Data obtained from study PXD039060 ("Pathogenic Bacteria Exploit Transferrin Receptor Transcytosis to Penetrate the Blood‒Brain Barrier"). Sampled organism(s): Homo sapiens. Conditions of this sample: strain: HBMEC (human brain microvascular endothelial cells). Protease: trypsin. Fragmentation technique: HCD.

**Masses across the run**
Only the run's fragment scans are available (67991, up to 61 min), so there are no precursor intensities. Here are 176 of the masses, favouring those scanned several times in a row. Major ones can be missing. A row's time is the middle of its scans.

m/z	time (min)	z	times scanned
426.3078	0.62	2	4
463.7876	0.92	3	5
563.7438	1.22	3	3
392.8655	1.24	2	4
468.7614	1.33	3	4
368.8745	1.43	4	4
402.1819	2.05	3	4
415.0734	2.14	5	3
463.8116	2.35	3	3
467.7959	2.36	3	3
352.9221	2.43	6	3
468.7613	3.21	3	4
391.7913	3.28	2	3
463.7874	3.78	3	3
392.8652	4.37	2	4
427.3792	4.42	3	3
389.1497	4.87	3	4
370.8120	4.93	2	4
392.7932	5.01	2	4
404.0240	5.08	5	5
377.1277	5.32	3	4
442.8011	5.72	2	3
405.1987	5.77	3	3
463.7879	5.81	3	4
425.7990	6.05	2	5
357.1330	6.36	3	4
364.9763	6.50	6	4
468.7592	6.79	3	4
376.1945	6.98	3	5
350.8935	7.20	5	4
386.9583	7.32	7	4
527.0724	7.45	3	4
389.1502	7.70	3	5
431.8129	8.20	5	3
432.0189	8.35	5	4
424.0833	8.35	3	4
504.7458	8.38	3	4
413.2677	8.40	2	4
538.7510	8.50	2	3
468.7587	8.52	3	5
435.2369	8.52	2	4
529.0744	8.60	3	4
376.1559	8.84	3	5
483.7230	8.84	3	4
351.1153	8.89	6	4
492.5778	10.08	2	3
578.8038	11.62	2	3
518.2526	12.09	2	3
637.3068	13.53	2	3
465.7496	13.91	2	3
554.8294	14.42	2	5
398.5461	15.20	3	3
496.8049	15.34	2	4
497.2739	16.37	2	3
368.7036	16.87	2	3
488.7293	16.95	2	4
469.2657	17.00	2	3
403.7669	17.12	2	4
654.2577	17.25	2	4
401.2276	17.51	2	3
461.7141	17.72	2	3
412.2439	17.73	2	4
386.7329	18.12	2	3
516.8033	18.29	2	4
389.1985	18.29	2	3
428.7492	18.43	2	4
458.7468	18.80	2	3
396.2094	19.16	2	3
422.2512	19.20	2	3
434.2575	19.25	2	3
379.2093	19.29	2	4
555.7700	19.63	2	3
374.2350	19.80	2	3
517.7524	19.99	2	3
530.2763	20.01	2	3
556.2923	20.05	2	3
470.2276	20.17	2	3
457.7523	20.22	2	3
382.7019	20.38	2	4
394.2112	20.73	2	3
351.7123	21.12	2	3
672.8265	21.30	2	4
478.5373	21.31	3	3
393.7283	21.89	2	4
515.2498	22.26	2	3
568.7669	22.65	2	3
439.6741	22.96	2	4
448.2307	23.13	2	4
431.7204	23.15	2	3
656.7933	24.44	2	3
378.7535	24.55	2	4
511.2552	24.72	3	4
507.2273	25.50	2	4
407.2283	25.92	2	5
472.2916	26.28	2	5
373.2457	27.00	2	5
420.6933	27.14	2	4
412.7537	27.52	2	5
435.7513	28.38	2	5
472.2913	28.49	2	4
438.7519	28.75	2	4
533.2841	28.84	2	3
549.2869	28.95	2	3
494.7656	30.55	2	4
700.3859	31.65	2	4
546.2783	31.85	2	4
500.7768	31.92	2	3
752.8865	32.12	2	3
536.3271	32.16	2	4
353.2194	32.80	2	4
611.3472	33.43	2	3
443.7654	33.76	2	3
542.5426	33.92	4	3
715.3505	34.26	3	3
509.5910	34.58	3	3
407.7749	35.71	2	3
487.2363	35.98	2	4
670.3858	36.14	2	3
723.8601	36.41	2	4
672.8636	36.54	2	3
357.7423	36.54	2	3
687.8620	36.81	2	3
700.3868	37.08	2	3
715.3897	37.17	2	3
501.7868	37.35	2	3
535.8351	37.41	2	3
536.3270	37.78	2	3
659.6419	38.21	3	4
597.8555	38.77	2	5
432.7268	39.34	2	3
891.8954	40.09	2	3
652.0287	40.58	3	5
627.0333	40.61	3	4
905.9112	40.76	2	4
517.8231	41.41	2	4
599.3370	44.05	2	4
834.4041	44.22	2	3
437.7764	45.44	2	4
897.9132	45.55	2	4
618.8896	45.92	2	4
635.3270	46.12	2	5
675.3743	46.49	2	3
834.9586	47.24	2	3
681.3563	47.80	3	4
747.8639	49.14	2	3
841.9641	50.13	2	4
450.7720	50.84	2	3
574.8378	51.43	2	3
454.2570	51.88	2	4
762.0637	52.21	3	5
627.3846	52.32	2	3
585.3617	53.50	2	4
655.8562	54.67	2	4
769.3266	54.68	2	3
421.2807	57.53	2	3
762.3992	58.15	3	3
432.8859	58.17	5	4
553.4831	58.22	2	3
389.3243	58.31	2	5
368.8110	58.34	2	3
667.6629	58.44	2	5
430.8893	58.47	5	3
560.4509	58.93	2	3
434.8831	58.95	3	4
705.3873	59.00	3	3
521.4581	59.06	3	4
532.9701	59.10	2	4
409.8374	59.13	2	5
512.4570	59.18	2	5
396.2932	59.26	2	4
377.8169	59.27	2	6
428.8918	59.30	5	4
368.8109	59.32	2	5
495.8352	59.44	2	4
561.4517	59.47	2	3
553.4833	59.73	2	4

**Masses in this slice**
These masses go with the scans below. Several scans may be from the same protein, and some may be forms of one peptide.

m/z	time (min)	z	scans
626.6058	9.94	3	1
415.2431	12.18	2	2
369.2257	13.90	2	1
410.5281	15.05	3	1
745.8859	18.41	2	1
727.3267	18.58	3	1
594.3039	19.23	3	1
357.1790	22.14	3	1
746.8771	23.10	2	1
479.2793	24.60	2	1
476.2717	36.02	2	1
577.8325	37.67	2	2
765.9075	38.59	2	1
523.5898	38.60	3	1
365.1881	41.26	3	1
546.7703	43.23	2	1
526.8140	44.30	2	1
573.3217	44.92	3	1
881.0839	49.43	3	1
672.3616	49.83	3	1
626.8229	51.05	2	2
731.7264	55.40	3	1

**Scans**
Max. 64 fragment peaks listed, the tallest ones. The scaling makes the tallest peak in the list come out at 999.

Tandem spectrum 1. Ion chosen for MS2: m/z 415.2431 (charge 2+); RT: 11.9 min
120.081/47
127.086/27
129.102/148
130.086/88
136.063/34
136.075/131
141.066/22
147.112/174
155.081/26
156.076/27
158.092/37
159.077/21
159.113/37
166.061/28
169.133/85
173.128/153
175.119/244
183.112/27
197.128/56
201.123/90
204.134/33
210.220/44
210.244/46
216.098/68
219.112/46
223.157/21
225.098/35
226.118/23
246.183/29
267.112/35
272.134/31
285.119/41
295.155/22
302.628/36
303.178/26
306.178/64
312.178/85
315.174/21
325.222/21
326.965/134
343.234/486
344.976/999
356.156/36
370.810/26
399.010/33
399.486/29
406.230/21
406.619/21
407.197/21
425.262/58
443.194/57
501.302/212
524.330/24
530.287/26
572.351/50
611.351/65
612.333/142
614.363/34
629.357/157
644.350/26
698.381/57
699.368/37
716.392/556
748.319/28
Assigned peaks:
129.102,y1-H2O
130.086,y1-NH3
141.066,int(SA-H2O)
147.112,y1
159.077,int(SA)
169.133,int(PV-CO)
173.128,a2
183.112,b2-H2O
197.128,int(PV)
201.123,b2
216.098,int(SQ)
246.183,y2
306.178,y6-H2O++
325.222,y3-H2O
343.234,y3
501.302,y5
611.351,y6-H2O
612.333,y6-NH3
629.357,y6
698.381,y7-H2O
699.368,y7-NH3
716.392,y7
ID: ISQSAPVK (firm, 99%)

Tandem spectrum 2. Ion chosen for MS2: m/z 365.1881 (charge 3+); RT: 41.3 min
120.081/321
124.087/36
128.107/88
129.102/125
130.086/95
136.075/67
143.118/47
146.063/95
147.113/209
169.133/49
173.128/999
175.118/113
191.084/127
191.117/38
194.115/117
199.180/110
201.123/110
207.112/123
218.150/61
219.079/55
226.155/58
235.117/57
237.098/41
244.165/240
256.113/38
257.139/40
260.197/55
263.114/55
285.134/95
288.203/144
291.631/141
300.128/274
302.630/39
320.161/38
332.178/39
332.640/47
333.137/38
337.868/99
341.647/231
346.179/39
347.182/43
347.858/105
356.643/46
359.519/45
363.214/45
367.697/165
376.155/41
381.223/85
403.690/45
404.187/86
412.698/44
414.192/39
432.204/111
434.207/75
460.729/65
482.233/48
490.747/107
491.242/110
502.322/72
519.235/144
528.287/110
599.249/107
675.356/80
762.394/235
Assigned peaks:
120.081,F immonium
129.102,y1-H2O
130.086,y1-NH3
147.113,y1
173.128,a2
191.117,y3++
201.123,b2
226.155,y2-H2O
244.165,y2
363.214,y3-H2O
381.223,y3
432.204,int(FFH)
519.235,int(SFFH)
528.287,y4
675.356,y5
762.394,y6
ID: SIMSFFHPK (firm, 99%)

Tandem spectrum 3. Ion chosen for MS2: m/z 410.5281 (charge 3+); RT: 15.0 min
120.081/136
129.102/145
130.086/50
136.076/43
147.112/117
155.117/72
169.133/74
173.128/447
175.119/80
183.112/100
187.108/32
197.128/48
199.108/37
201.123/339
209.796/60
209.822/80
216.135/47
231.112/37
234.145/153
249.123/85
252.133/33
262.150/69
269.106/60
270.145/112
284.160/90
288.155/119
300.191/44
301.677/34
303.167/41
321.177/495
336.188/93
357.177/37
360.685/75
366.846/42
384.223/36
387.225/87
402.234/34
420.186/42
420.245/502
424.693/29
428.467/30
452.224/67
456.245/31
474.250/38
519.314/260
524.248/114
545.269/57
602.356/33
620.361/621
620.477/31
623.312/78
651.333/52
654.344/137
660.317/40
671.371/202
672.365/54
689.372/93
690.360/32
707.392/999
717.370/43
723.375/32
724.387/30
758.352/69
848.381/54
Assigned peaks:
136.076,Y immonium
175.119,y1
269.106,b2
366.846,y9+++
424.693,y7++
452.224,y3
660.317,y5
848.381,y7
ID: MHIGMAHNYR (speculative, 30%)

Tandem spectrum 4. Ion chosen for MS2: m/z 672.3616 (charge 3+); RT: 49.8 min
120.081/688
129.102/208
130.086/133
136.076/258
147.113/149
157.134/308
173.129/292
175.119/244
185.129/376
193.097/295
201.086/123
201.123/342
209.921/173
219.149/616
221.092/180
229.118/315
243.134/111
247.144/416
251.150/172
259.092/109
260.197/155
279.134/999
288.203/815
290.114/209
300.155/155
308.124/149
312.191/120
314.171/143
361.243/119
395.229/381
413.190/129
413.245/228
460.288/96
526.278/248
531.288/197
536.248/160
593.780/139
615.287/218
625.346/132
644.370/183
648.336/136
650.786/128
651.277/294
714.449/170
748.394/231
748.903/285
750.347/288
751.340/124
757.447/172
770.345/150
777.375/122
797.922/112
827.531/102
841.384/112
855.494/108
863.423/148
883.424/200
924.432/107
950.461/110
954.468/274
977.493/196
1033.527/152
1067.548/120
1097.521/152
Assigned peaks:
136.076,Y immonium
175.119,y1
193.097,a2
221.092,b2
288.203,y2
290.114,b3-H2O
308.124,b3
714.449,y6
748.394,y14++
797.922,y15++
827.531,y7
ID: GYSLVSGGTDNHLVLVDLR (good, 90%)

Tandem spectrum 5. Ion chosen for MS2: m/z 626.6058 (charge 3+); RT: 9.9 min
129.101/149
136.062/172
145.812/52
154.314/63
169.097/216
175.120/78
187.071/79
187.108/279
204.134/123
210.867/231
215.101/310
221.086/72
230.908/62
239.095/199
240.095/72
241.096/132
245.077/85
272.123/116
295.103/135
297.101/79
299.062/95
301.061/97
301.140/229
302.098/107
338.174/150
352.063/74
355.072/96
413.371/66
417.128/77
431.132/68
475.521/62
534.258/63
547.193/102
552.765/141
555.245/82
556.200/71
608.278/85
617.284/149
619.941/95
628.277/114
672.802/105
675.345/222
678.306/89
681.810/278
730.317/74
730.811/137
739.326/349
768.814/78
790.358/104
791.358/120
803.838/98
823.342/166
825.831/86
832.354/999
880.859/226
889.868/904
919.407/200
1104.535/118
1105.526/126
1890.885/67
Assigned peaks:
129.101,y1-H2O
187.071,int(GE)
187.108,a2
204.134,y2
215.101,b2
245.077,int(ED)
272.123,b3
302.098,int(DGE)
338.174,y6++
417.128,int(DGED)
552.765,y10++
608.278,y11-H2O++
617.284,y11++
672.802,y12-H2O++
675.345,y6
681.810,y12++
730.317,y13-H2O++
730.811,y13-NH3++
739.326,y13++
790.358,y7
803.838,y14++
823.342,y15-H2O++
832.354,y15++
880.859,y16-H2O++
889.868,y16++
919.407,y8
1104.535,y10
ID: VDGEDEEGKEDGREEGK (firm, 99%)

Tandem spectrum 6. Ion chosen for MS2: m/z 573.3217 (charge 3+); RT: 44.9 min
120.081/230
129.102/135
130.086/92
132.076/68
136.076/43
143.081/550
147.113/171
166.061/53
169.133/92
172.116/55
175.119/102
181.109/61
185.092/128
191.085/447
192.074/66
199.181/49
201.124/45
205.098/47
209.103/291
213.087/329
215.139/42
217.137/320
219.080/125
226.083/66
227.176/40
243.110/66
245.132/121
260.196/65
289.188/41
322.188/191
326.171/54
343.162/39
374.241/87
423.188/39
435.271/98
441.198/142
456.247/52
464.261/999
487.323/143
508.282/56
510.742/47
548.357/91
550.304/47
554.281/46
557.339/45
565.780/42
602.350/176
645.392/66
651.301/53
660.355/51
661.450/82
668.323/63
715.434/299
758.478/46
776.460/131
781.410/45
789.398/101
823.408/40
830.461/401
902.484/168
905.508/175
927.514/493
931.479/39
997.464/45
Assigned peaks:
129.102,y1-H2O
130.086,y1-NH3
147.113,y1
181.109,a2
201.124,y2-NH3
209.103,b2
289.188,y3
322.188,b3
435.271,b4
645.392,y7
758.478,y8
823.408,b8
ID: AHLLADMAHISGLVAAK (good, 90%)

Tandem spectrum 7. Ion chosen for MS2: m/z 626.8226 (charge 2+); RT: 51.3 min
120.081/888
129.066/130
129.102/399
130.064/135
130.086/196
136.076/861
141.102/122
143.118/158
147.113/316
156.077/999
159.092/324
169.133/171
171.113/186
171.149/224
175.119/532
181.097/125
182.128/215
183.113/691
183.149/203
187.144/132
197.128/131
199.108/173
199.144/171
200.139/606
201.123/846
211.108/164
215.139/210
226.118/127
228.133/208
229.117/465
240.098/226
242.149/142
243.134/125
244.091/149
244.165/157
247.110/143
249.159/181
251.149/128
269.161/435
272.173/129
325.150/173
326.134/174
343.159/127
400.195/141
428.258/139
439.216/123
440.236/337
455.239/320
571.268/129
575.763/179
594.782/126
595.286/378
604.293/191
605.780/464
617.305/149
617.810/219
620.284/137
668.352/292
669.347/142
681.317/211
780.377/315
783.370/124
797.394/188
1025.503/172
Assigned peaks:
156.077,y1
159.092,W immonium
200.139,a2
211.108,b2-NH3
228.133,b2
251.149,y2-H2O
269.161,y2
325.150,b3-H2O
326.134,b3-NH3
343.159,b3
400.195,int(NVW)
439.216,b4-NH3
455.239,y3
617.810,precursor-H2O++
668.352,y5
681.317,b6-H2O
797.394,y6
1025.503,y8
ID: QVDLENVWLH (firm, 99%)

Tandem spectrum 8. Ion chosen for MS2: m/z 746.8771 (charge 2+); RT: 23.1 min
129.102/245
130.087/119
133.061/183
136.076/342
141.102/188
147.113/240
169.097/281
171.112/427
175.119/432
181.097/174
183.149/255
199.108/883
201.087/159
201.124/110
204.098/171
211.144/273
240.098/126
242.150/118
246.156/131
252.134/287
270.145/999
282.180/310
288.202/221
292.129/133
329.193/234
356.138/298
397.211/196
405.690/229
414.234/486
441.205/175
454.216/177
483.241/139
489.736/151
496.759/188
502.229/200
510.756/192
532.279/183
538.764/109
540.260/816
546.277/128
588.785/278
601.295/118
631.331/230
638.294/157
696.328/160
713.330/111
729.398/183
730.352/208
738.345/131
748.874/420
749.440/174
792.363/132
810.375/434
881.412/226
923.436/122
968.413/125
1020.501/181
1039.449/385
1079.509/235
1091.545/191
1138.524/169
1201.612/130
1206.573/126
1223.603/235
Assigned peaks:
133.061,y1
171.112,a2
181.097,b2-H2O
199.108,b2
204.098,y2
242.150,a3
252.134,b3-H2O
270.145,b3
282.180,int(PLA)
397.211,y4-NH3
414.234,y4
483.241,b10++
540.260,b11++
588.785,b12++
1079.509,b11
1206.573,y12-NH3
1223.603,y12
ID: TPAPATTTSHNPLAN (firm, 99%)

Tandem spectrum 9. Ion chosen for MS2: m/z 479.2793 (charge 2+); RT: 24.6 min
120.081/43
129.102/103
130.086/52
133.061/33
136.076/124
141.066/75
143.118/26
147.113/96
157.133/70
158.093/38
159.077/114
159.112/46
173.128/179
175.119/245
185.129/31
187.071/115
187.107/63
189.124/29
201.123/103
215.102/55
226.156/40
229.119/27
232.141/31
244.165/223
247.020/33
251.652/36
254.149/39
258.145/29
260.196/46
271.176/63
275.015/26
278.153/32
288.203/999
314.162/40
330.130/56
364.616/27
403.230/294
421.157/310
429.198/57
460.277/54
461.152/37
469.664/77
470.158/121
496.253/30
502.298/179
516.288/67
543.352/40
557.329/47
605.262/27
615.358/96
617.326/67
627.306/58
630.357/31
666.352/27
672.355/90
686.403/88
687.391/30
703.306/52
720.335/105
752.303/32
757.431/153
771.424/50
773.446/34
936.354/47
Assigned peaks:
158.093,y1-NH3
173.128,a2
175.119,y1
201.123,b2
258.145,b3
516.288,y4
666.352,b7-H2O
757.431,y7
ID: SIGALNQVR (good, 90%)

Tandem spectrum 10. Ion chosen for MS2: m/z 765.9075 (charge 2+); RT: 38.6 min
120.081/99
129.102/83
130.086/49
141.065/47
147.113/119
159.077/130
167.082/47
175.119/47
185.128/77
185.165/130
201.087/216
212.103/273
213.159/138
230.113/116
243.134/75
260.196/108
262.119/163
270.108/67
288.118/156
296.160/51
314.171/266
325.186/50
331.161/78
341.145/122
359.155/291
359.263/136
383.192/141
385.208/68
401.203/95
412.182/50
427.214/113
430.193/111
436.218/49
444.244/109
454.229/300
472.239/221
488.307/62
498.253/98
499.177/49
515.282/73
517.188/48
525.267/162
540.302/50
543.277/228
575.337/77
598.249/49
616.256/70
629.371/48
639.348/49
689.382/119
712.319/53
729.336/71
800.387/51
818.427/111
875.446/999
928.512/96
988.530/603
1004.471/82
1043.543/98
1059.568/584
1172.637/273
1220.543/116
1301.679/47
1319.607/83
Assigned peaks:
129.102,y1-H2O
130.086,y1-NH3
141.065,b2-H2O
147.113,y1
159.077,b2
185.128,int(LA)
185.165,int(VL-CO)
201.087,int(AE)
212.103,b3-H2O
213.159,int(VL)
230.113,b3
243.134,int(EL)
260.196,y2
270.108,int(SAE-H2O)
288.118,int(SAE)
296.160,int(AEL-H2O)
314.171,int(AEL)
331.161,a4
341.145,b4-H2O
359.155,b4
359.263,y3
385.208,int(AELA)
401.203,y7-NH3++
430.193,int(NSEV)
444.244,a5
454.229,b5-H2O
472.239,b5
488.307,y4
515.282,a6
525.267,b6-H2O
543.277,b6
575.337,y5
689.382,y6
818.427,y7
875.446,y8
988.530,y9
1059.568,y10
ID: ASAELALGENSEVLK (firm, 99%)

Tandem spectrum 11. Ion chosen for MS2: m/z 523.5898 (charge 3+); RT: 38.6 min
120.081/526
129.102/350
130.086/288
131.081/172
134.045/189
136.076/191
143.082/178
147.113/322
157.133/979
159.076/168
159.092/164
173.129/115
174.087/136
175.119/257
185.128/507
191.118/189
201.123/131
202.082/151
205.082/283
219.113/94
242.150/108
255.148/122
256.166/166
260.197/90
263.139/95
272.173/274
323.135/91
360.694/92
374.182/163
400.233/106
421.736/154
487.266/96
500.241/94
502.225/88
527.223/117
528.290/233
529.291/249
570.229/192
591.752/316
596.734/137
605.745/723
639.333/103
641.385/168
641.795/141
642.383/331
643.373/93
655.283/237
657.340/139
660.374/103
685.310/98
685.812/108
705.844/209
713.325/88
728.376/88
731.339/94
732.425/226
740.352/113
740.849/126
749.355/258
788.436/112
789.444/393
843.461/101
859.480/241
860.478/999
Assigned peaks:
129.102,y1-H2O
130.086,y1-NH3
131.081,a2
147.113,y1
159.076,b2
260.197,y2
705.844,y13++
740.352,y14-H2O++
740.849,y14-NH3++
749.355,y14++
ID: ASAELALGENSEVLK plus a calcium ion in place of two protons (+37.947 Da), site not determined (speculative, 35%)

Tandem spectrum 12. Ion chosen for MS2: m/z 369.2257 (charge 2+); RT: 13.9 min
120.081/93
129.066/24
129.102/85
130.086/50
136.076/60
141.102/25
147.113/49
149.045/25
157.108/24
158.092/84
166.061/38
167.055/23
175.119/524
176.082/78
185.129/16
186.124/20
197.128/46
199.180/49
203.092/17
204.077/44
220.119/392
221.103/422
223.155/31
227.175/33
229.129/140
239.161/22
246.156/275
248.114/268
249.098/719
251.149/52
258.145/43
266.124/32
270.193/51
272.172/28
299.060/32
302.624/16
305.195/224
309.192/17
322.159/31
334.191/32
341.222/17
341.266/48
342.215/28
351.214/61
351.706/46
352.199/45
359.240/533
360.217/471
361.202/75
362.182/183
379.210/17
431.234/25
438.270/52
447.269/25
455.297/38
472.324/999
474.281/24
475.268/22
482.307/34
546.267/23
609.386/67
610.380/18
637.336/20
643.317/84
Assigned peaks:
129.066,b2
157.108,y1-H2O
158.092,y1-NH3
175.119,y1
185.129,int(LA)
223.155,int(HL-CO)
248.114,b3-H2O
251.149,int(HL)
266.124,b3
270.193,y2-H2O
305.195,y5++
342.215,y3-NH3
351.214,a4
359.240,y3
360.217,precursor-H2O++
361.202,b4-H2O
379.210,b4
455.297,y4-NH3
472.324,y4
609.386,y5
ID: GAHLALR (tentative, 60%)

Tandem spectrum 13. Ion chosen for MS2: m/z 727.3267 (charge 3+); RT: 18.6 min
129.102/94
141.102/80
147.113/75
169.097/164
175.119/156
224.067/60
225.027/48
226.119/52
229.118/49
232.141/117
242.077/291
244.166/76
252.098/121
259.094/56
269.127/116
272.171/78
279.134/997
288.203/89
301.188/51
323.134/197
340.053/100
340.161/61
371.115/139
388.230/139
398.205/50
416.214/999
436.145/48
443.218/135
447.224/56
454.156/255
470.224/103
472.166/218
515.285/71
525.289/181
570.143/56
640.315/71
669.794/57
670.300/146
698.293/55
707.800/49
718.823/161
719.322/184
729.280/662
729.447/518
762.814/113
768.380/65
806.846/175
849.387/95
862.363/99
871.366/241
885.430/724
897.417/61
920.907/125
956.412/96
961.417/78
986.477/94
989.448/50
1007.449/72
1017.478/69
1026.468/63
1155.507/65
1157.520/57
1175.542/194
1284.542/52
Assigned peaks:
175.119,y1
226.119,int(GPA)
232.141,y2
252.098,b3-NH3
269.127,b3
323.134,b4-NH3
340.161,b4
388.230,y4
525.289,y5
640.315,y6
670.300,y18+++
698.293,y12-H2O++
762.814,y13-NH3++
768.380,y7
806.846,y14++
862.363,y15-H2O++
871.366,y15++
897.417,y8
920.907,y16++
956.412,y17++
1007.449,b10-H2O
1026.468,y9
1155.507,y10
1284.542,y11
ID: NGPAVEAQEEEEEQDHGVGR (firm, 99%)

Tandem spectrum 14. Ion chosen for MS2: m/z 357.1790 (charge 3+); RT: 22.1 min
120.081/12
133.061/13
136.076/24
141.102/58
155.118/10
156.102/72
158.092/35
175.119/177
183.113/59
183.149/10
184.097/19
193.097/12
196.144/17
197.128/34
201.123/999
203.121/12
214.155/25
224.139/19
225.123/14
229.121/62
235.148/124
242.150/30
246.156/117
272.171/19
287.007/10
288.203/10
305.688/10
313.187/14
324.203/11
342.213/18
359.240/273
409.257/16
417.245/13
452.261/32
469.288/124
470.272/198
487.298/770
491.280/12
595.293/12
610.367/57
Assigned peaks: none made
ID: unidentified

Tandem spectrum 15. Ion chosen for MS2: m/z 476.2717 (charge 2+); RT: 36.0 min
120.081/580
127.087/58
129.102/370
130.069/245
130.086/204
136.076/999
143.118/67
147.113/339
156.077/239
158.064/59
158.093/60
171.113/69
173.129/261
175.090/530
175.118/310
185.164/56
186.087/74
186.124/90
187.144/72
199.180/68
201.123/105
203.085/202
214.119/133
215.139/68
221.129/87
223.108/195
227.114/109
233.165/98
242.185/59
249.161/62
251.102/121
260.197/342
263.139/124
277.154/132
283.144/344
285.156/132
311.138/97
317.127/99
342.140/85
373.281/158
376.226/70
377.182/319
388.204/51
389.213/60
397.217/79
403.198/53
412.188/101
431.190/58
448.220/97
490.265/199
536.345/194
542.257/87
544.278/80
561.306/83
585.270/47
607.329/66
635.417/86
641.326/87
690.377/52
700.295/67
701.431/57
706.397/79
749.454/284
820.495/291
Assigned peaks:
129.102,y1-H2O
130.086,y1-NH3
136.076,Y immonium
147.113,y1
175.090,a2
203.085,b2
242.185,y2-H2O
260.197,y2
285.156,int(ANV)
317.127,b3
373.281,y3
376.226,int(VYL)
377.182,int(NVY)
448.220,int(ANVY)
490.265,int(NVYL)
536.345,y4
635.417,y5
749.454,y6
820.495,y7
ID: MANVYLIK (firm, 99%)

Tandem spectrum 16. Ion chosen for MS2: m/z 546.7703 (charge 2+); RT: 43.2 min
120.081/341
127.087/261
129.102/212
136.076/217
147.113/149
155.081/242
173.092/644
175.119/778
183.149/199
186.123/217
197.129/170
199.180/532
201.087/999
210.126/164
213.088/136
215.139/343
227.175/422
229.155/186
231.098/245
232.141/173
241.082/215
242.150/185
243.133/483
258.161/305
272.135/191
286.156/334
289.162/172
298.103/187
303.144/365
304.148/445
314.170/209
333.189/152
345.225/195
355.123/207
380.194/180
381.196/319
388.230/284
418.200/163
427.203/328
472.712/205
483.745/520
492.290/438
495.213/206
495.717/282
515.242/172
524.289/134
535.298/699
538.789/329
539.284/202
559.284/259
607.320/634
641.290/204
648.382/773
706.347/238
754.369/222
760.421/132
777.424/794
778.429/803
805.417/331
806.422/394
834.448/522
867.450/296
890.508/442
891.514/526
Assigned peaks:
120.081,F immonium
175.119,y1
231.098,a2
232.141,y2
241.082,b2-H2O
298.103,b3-H2O
345.225,y3
355.123,b4-H2O
492.290,y4
607.320,y5
777.424,y7
778.429,y7 isotope
834.448,y8
ID: EEGGLDFLGR (firm, 99%)

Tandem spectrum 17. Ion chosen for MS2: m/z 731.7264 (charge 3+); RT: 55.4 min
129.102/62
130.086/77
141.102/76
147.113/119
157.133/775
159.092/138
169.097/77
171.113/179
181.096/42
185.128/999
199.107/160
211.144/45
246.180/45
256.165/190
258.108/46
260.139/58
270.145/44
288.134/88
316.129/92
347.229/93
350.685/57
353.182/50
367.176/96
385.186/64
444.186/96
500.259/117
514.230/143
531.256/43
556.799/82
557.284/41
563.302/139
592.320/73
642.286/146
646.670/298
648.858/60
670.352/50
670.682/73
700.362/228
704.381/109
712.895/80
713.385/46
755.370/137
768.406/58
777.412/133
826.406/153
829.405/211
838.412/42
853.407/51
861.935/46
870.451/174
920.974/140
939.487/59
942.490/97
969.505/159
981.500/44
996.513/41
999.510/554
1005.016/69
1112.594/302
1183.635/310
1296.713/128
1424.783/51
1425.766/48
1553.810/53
Assigned peaks:
129.102,y1-H2O
130.086,y1-NH3
141.102,int(AP-CO)
147.113,y1
157.133,a2
159.092,W immonium
169.097,int(AP)
171.113,int(LG)
181.096,int(PT-H2O)
185.128,b2
199.107,int(PT)
246.180,y2
256.165,b3
258.108,int(EQ)
260.139,int(TW-CO)
270.145,int(APT)
288.134,int(TW)
316.129,int(WE)
347.229,y3
350.685,y6++
367.176,int(PTW-H2O)
385.186,int(PTW)
444.186,int(WEQ)
500.259,y9++
514.230,int(PTWE)
556.799,y10++
563.302,y5
592.320,y11++
642.286,int(PTWEQ)
646.670,y17+++
648.858,y12++
670.352,y18+++
670.682,y18+++ isotope
700.362,y6
704.381,y13-NH3++
712.895,y13++
755.370,int(PTWEQL)
768.406,y14-H2O++
777.412,y14++
829.405,y7
861.935,y15-NH3++
870.451,y15++
920.974,y16++
942.490,y8
969.505,y17++
981.500,y9-H2O
996.513,y18-NH3++
999.510,y9
1005.016,y18++
1112.594,y10
1183.635,y11
1296.713,y12
1424.783,y13
1553.810,y14
ID: ALAPTWEQLALGLEHSETVK (firm, 99%)

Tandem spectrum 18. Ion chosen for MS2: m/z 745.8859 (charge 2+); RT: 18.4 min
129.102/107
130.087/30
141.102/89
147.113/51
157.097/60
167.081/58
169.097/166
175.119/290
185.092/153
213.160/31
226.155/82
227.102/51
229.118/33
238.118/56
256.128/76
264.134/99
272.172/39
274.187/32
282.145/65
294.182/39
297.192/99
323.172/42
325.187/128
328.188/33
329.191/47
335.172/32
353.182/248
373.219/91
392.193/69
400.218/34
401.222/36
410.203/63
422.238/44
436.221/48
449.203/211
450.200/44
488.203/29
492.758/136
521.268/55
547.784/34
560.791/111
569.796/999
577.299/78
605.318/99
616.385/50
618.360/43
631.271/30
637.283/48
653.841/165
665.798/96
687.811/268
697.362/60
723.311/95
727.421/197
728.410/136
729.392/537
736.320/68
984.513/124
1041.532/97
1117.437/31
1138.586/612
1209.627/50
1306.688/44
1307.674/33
Assigned peaks:
141.102,int(PA-CO)
157.097,a2
167.081,b2-H2O
169.097,int(PA)
175.119,y1
185.092,b2
238.118,int(SPA-H2O)
256.128,int(SPA)
264.134,b3-H2O
282.145,b3
323.172,int(PAPG)
325.187,a4
335.172,b4-H2O
353.182,b4
373.219,y3
410.203,int(PGPGT)
492.758,y10++
521.268,y11++
560.791,y12-H2O++
569.796,y12++
605.318,y13++
653.841,y14++
697.362,y15++
729.392,y7
984.513,y10
1041.532,y11
1138.586,y12
1209.627,y13
ID: PSPAPGPGTPTGTPTR (firm, 99%)

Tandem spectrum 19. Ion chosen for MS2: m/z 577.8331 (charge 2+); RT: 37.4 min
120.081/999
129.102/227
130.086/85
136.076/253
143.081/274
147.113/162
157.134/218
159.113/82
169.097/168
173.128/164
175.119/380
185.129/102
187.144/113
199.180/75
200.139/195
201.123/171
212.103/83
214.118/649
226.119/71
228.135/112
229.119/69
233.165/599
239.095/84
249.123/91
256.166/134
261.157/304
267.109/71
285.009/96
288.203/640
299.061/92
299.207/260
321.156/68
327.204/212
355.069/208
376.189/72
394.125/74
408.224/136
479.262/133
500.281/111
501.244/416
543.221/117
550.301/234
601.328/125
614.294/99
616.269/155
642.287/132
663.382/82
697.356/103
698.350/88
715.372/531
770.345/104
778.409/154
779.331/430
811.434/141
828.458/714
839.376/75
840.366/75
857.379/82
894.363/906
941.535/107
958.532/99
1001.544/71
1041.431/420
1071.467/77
Assigned peaks:
143.081,b2
175.119,y1
214.118,b3
256.166,int(AAI)
288.203,y2
299.207,a4
327.204,b4
500.281,y4
601.328,y5
697.356,y6-H2O
698.350,y6-NH3
715.372,y6
811.434,y7-NH3
828.458,y7
941.535,y8
ID: AAAILNTPDLR (firm, 99%)

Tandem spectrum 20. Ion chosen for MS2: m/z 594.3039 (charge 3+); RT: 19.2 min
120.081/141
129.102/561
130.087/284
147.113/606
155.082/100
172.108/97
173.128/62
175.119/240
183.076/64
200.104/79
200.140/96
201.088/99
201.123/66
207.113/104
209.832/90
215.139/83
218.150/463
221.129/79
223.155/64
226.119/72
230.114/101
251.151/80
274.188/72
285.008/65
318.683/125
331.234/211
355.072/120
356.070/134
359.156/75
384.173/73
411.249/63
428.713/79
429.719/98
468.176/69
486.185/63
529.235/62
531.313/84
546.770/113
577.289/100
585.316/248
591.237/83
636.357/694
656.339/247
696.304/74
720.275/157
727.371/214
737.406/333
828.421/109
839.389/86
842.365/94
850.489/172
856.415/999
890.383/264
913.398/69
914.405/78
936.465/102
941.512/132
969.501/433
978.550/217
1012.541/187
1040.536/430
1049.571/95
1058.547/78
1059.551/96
Assigned peaks:
172.108,a2
175.119,y1
183.076,b2-NH3
200.104,b2
230.114,int(AGT)
274.188,y2
318.683,y5++
411.249,y3
486.185,b5-NH3
636.357,y5
737.406,y6
842.365,b10-H2O
850.489,y7
913.398,b11-H2O
914.405,b11-H2O isotope
978.550,y9
ID: QASTDAGTAGALTPQHVR (firm, 99%)
Apparently also in the isolation window: RQELEAELAK/2 at m/z 593.83, with y1 147.113, y2 218.150, y3 331.234, y5 531.313, b5 656.339, b6 727.371, b7 856.415, b8 969.501, b9 1040.536

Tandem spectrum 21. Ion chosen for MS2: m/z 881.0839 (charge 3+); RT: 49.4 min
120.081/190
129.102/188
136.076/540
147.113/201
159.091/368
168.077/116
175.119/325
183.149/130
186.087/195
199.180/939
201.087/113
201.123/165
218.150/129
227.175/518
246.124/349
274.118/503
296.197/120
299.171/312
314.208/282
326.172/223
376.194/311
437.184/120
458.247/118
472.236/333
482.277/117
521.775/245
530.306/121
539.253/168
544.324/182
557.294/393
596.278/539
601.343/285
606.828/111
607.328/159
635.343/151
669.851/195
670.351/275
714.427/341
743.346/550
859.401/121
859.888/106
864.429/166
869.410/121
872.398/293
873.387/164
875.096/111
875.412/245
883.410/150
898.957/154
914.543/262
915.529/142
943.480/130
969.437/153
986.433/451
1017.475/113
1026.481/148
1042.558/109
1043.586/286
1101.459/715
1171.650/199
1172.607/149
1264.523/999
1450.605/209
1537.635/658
Assigned peaks:
120.081,F immonium
129.102,y1-H2O
136.076,Y immonium
147.113,y1
168.077,b2-H2O
186.087,b2
299.171,b3
544.324,y4
875.412,precursor-NH3+++
969.437,y17++
1017.475,y18-NH3++
ID: QGLYELSASNFELHVAQGDHFIK + a calcium ion in place of two protons (+37.947 Da) (site open) (tentative, 40%)

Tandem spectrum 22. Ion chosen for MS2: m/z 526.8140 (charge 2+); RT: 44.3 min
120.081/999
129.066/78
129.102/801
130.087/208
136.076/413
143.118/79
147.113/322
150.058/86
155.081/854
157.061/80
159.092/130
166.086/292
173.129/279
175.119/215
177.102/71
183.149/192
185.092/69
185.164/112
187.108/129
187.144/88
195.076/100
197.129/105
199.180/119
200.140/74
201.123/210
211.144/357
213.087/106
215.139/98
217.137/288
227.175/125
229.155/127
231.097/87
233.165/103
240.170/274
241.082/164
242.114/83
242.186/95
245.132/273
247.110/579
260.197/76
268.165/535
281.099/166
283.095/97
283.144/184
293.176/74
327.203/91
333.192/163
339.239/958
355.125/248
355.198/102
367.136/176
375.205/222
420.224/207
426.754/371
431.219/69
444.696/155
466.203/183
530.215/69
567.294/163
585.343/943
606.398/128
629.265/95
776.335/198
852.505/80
Assigned peaks:
150.058,y1
173.129,a2
201.123,b2
242.114,int(SPG)
247.110,y2
268.165,int(PGI)
293.176,y5++
327.203,a4
339.239,int(PLK)
355.198,b4
375.205,y3
426.754,y8++
585.343,y5
606.398,int(PGIPLK)
852.505,y8
ID: LSPGIPLKPM (firm, 99%)

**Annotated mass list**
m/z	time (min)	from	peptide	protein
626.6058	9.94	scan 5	VDGEDEEGKEDGREEGK	AKAP8L
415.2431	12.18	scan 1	ISQSAPVK	YAP1
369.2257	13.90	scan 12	GAHLALR (uncertain)	-
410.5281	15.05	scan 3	MHIGMAHNYR (only a guess)	AASS, if the peptide is right
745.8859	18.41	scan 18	PSPAPGPGTPTGTPTR	TBC1D10B
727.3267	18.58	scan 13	NGPAVEAQEEEEEQDHGVGR	TAOK1
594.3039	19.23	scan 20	QASTDAGTAGALTPQHVR	YAP1
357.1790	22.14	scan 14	not assigned	-
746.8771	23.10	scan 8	TPAPATTTSHNPLAN	RPRD2
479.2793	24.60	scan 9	SIGALNQVR	KCNN4
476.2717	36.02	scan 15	MANVYLIK	PLOD2
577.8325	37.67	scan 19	AAAILNTPDLR	GOT2
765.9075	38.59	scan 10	ASAELALGENSEVLK	GOT2
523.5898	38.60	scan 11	ASAELALGENSEVLK with a calcium ion in place of two protons (+37.947 Da) (unlocalised) (only a guess)	GOT2, if the peptide is right
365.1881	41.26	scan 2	SIMSFFHPK	LIG1
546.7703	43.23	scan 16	EEGGLDFLGR	RBM6
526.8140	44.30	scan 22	LSPGIPLKPM	LIG1
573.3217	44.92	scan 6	AHLLADMAHISGLVAAK	SHMT2
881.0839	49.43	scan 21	QGLYELSASNFELHVAQGDHFIK with a calcium ion in place of two protons (+37.947 Da); the site is not settled (only a guess)	TXNDC5, if the peptide is right
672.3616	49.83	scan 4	GYSLVSGGTDNHLVLVDLR	SHMT2
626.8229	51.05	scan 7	QVDLENVWLH	PLOD2
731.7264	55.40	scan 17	ALAPTWEQLALGLEHSETVK	TXNDC5

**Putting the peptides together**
- Scans 1 and 20: 2 peptides of Transcriptional coactivator YAP1 (YAP1, P46937). These scans cover residues 107-124 and 273-280 of its 504 residues.
- Scans 2 and 22: 2 peptides of DNA ligase 1 (LIG1, P18858). These scans cover residues 4-12 and 534-543 of its 919 residues.
- Scans 4 and 6: 2 peptides of Serine hydroxymethyltransferase, mitochondrial (SHMT2, P34897). These scans cover residues 246-262 and 369-387 of its 504 residues.
- Scans 7 and 15: 2 peptides of Procollagen-lysine,2-oxoglutarate 5-dioxygenase 2 (PLOD2, O00469). These scans cover residues 461-468 and 615-624 of its 737 residues.
- Scans 10 and 19: 2 peptides of Aspartate aminotransferase, mitochondrial (GOT2, P00505). These scans cover residues 108-122 and 327-337 of its 430 residues. Scan 11 may belong here too.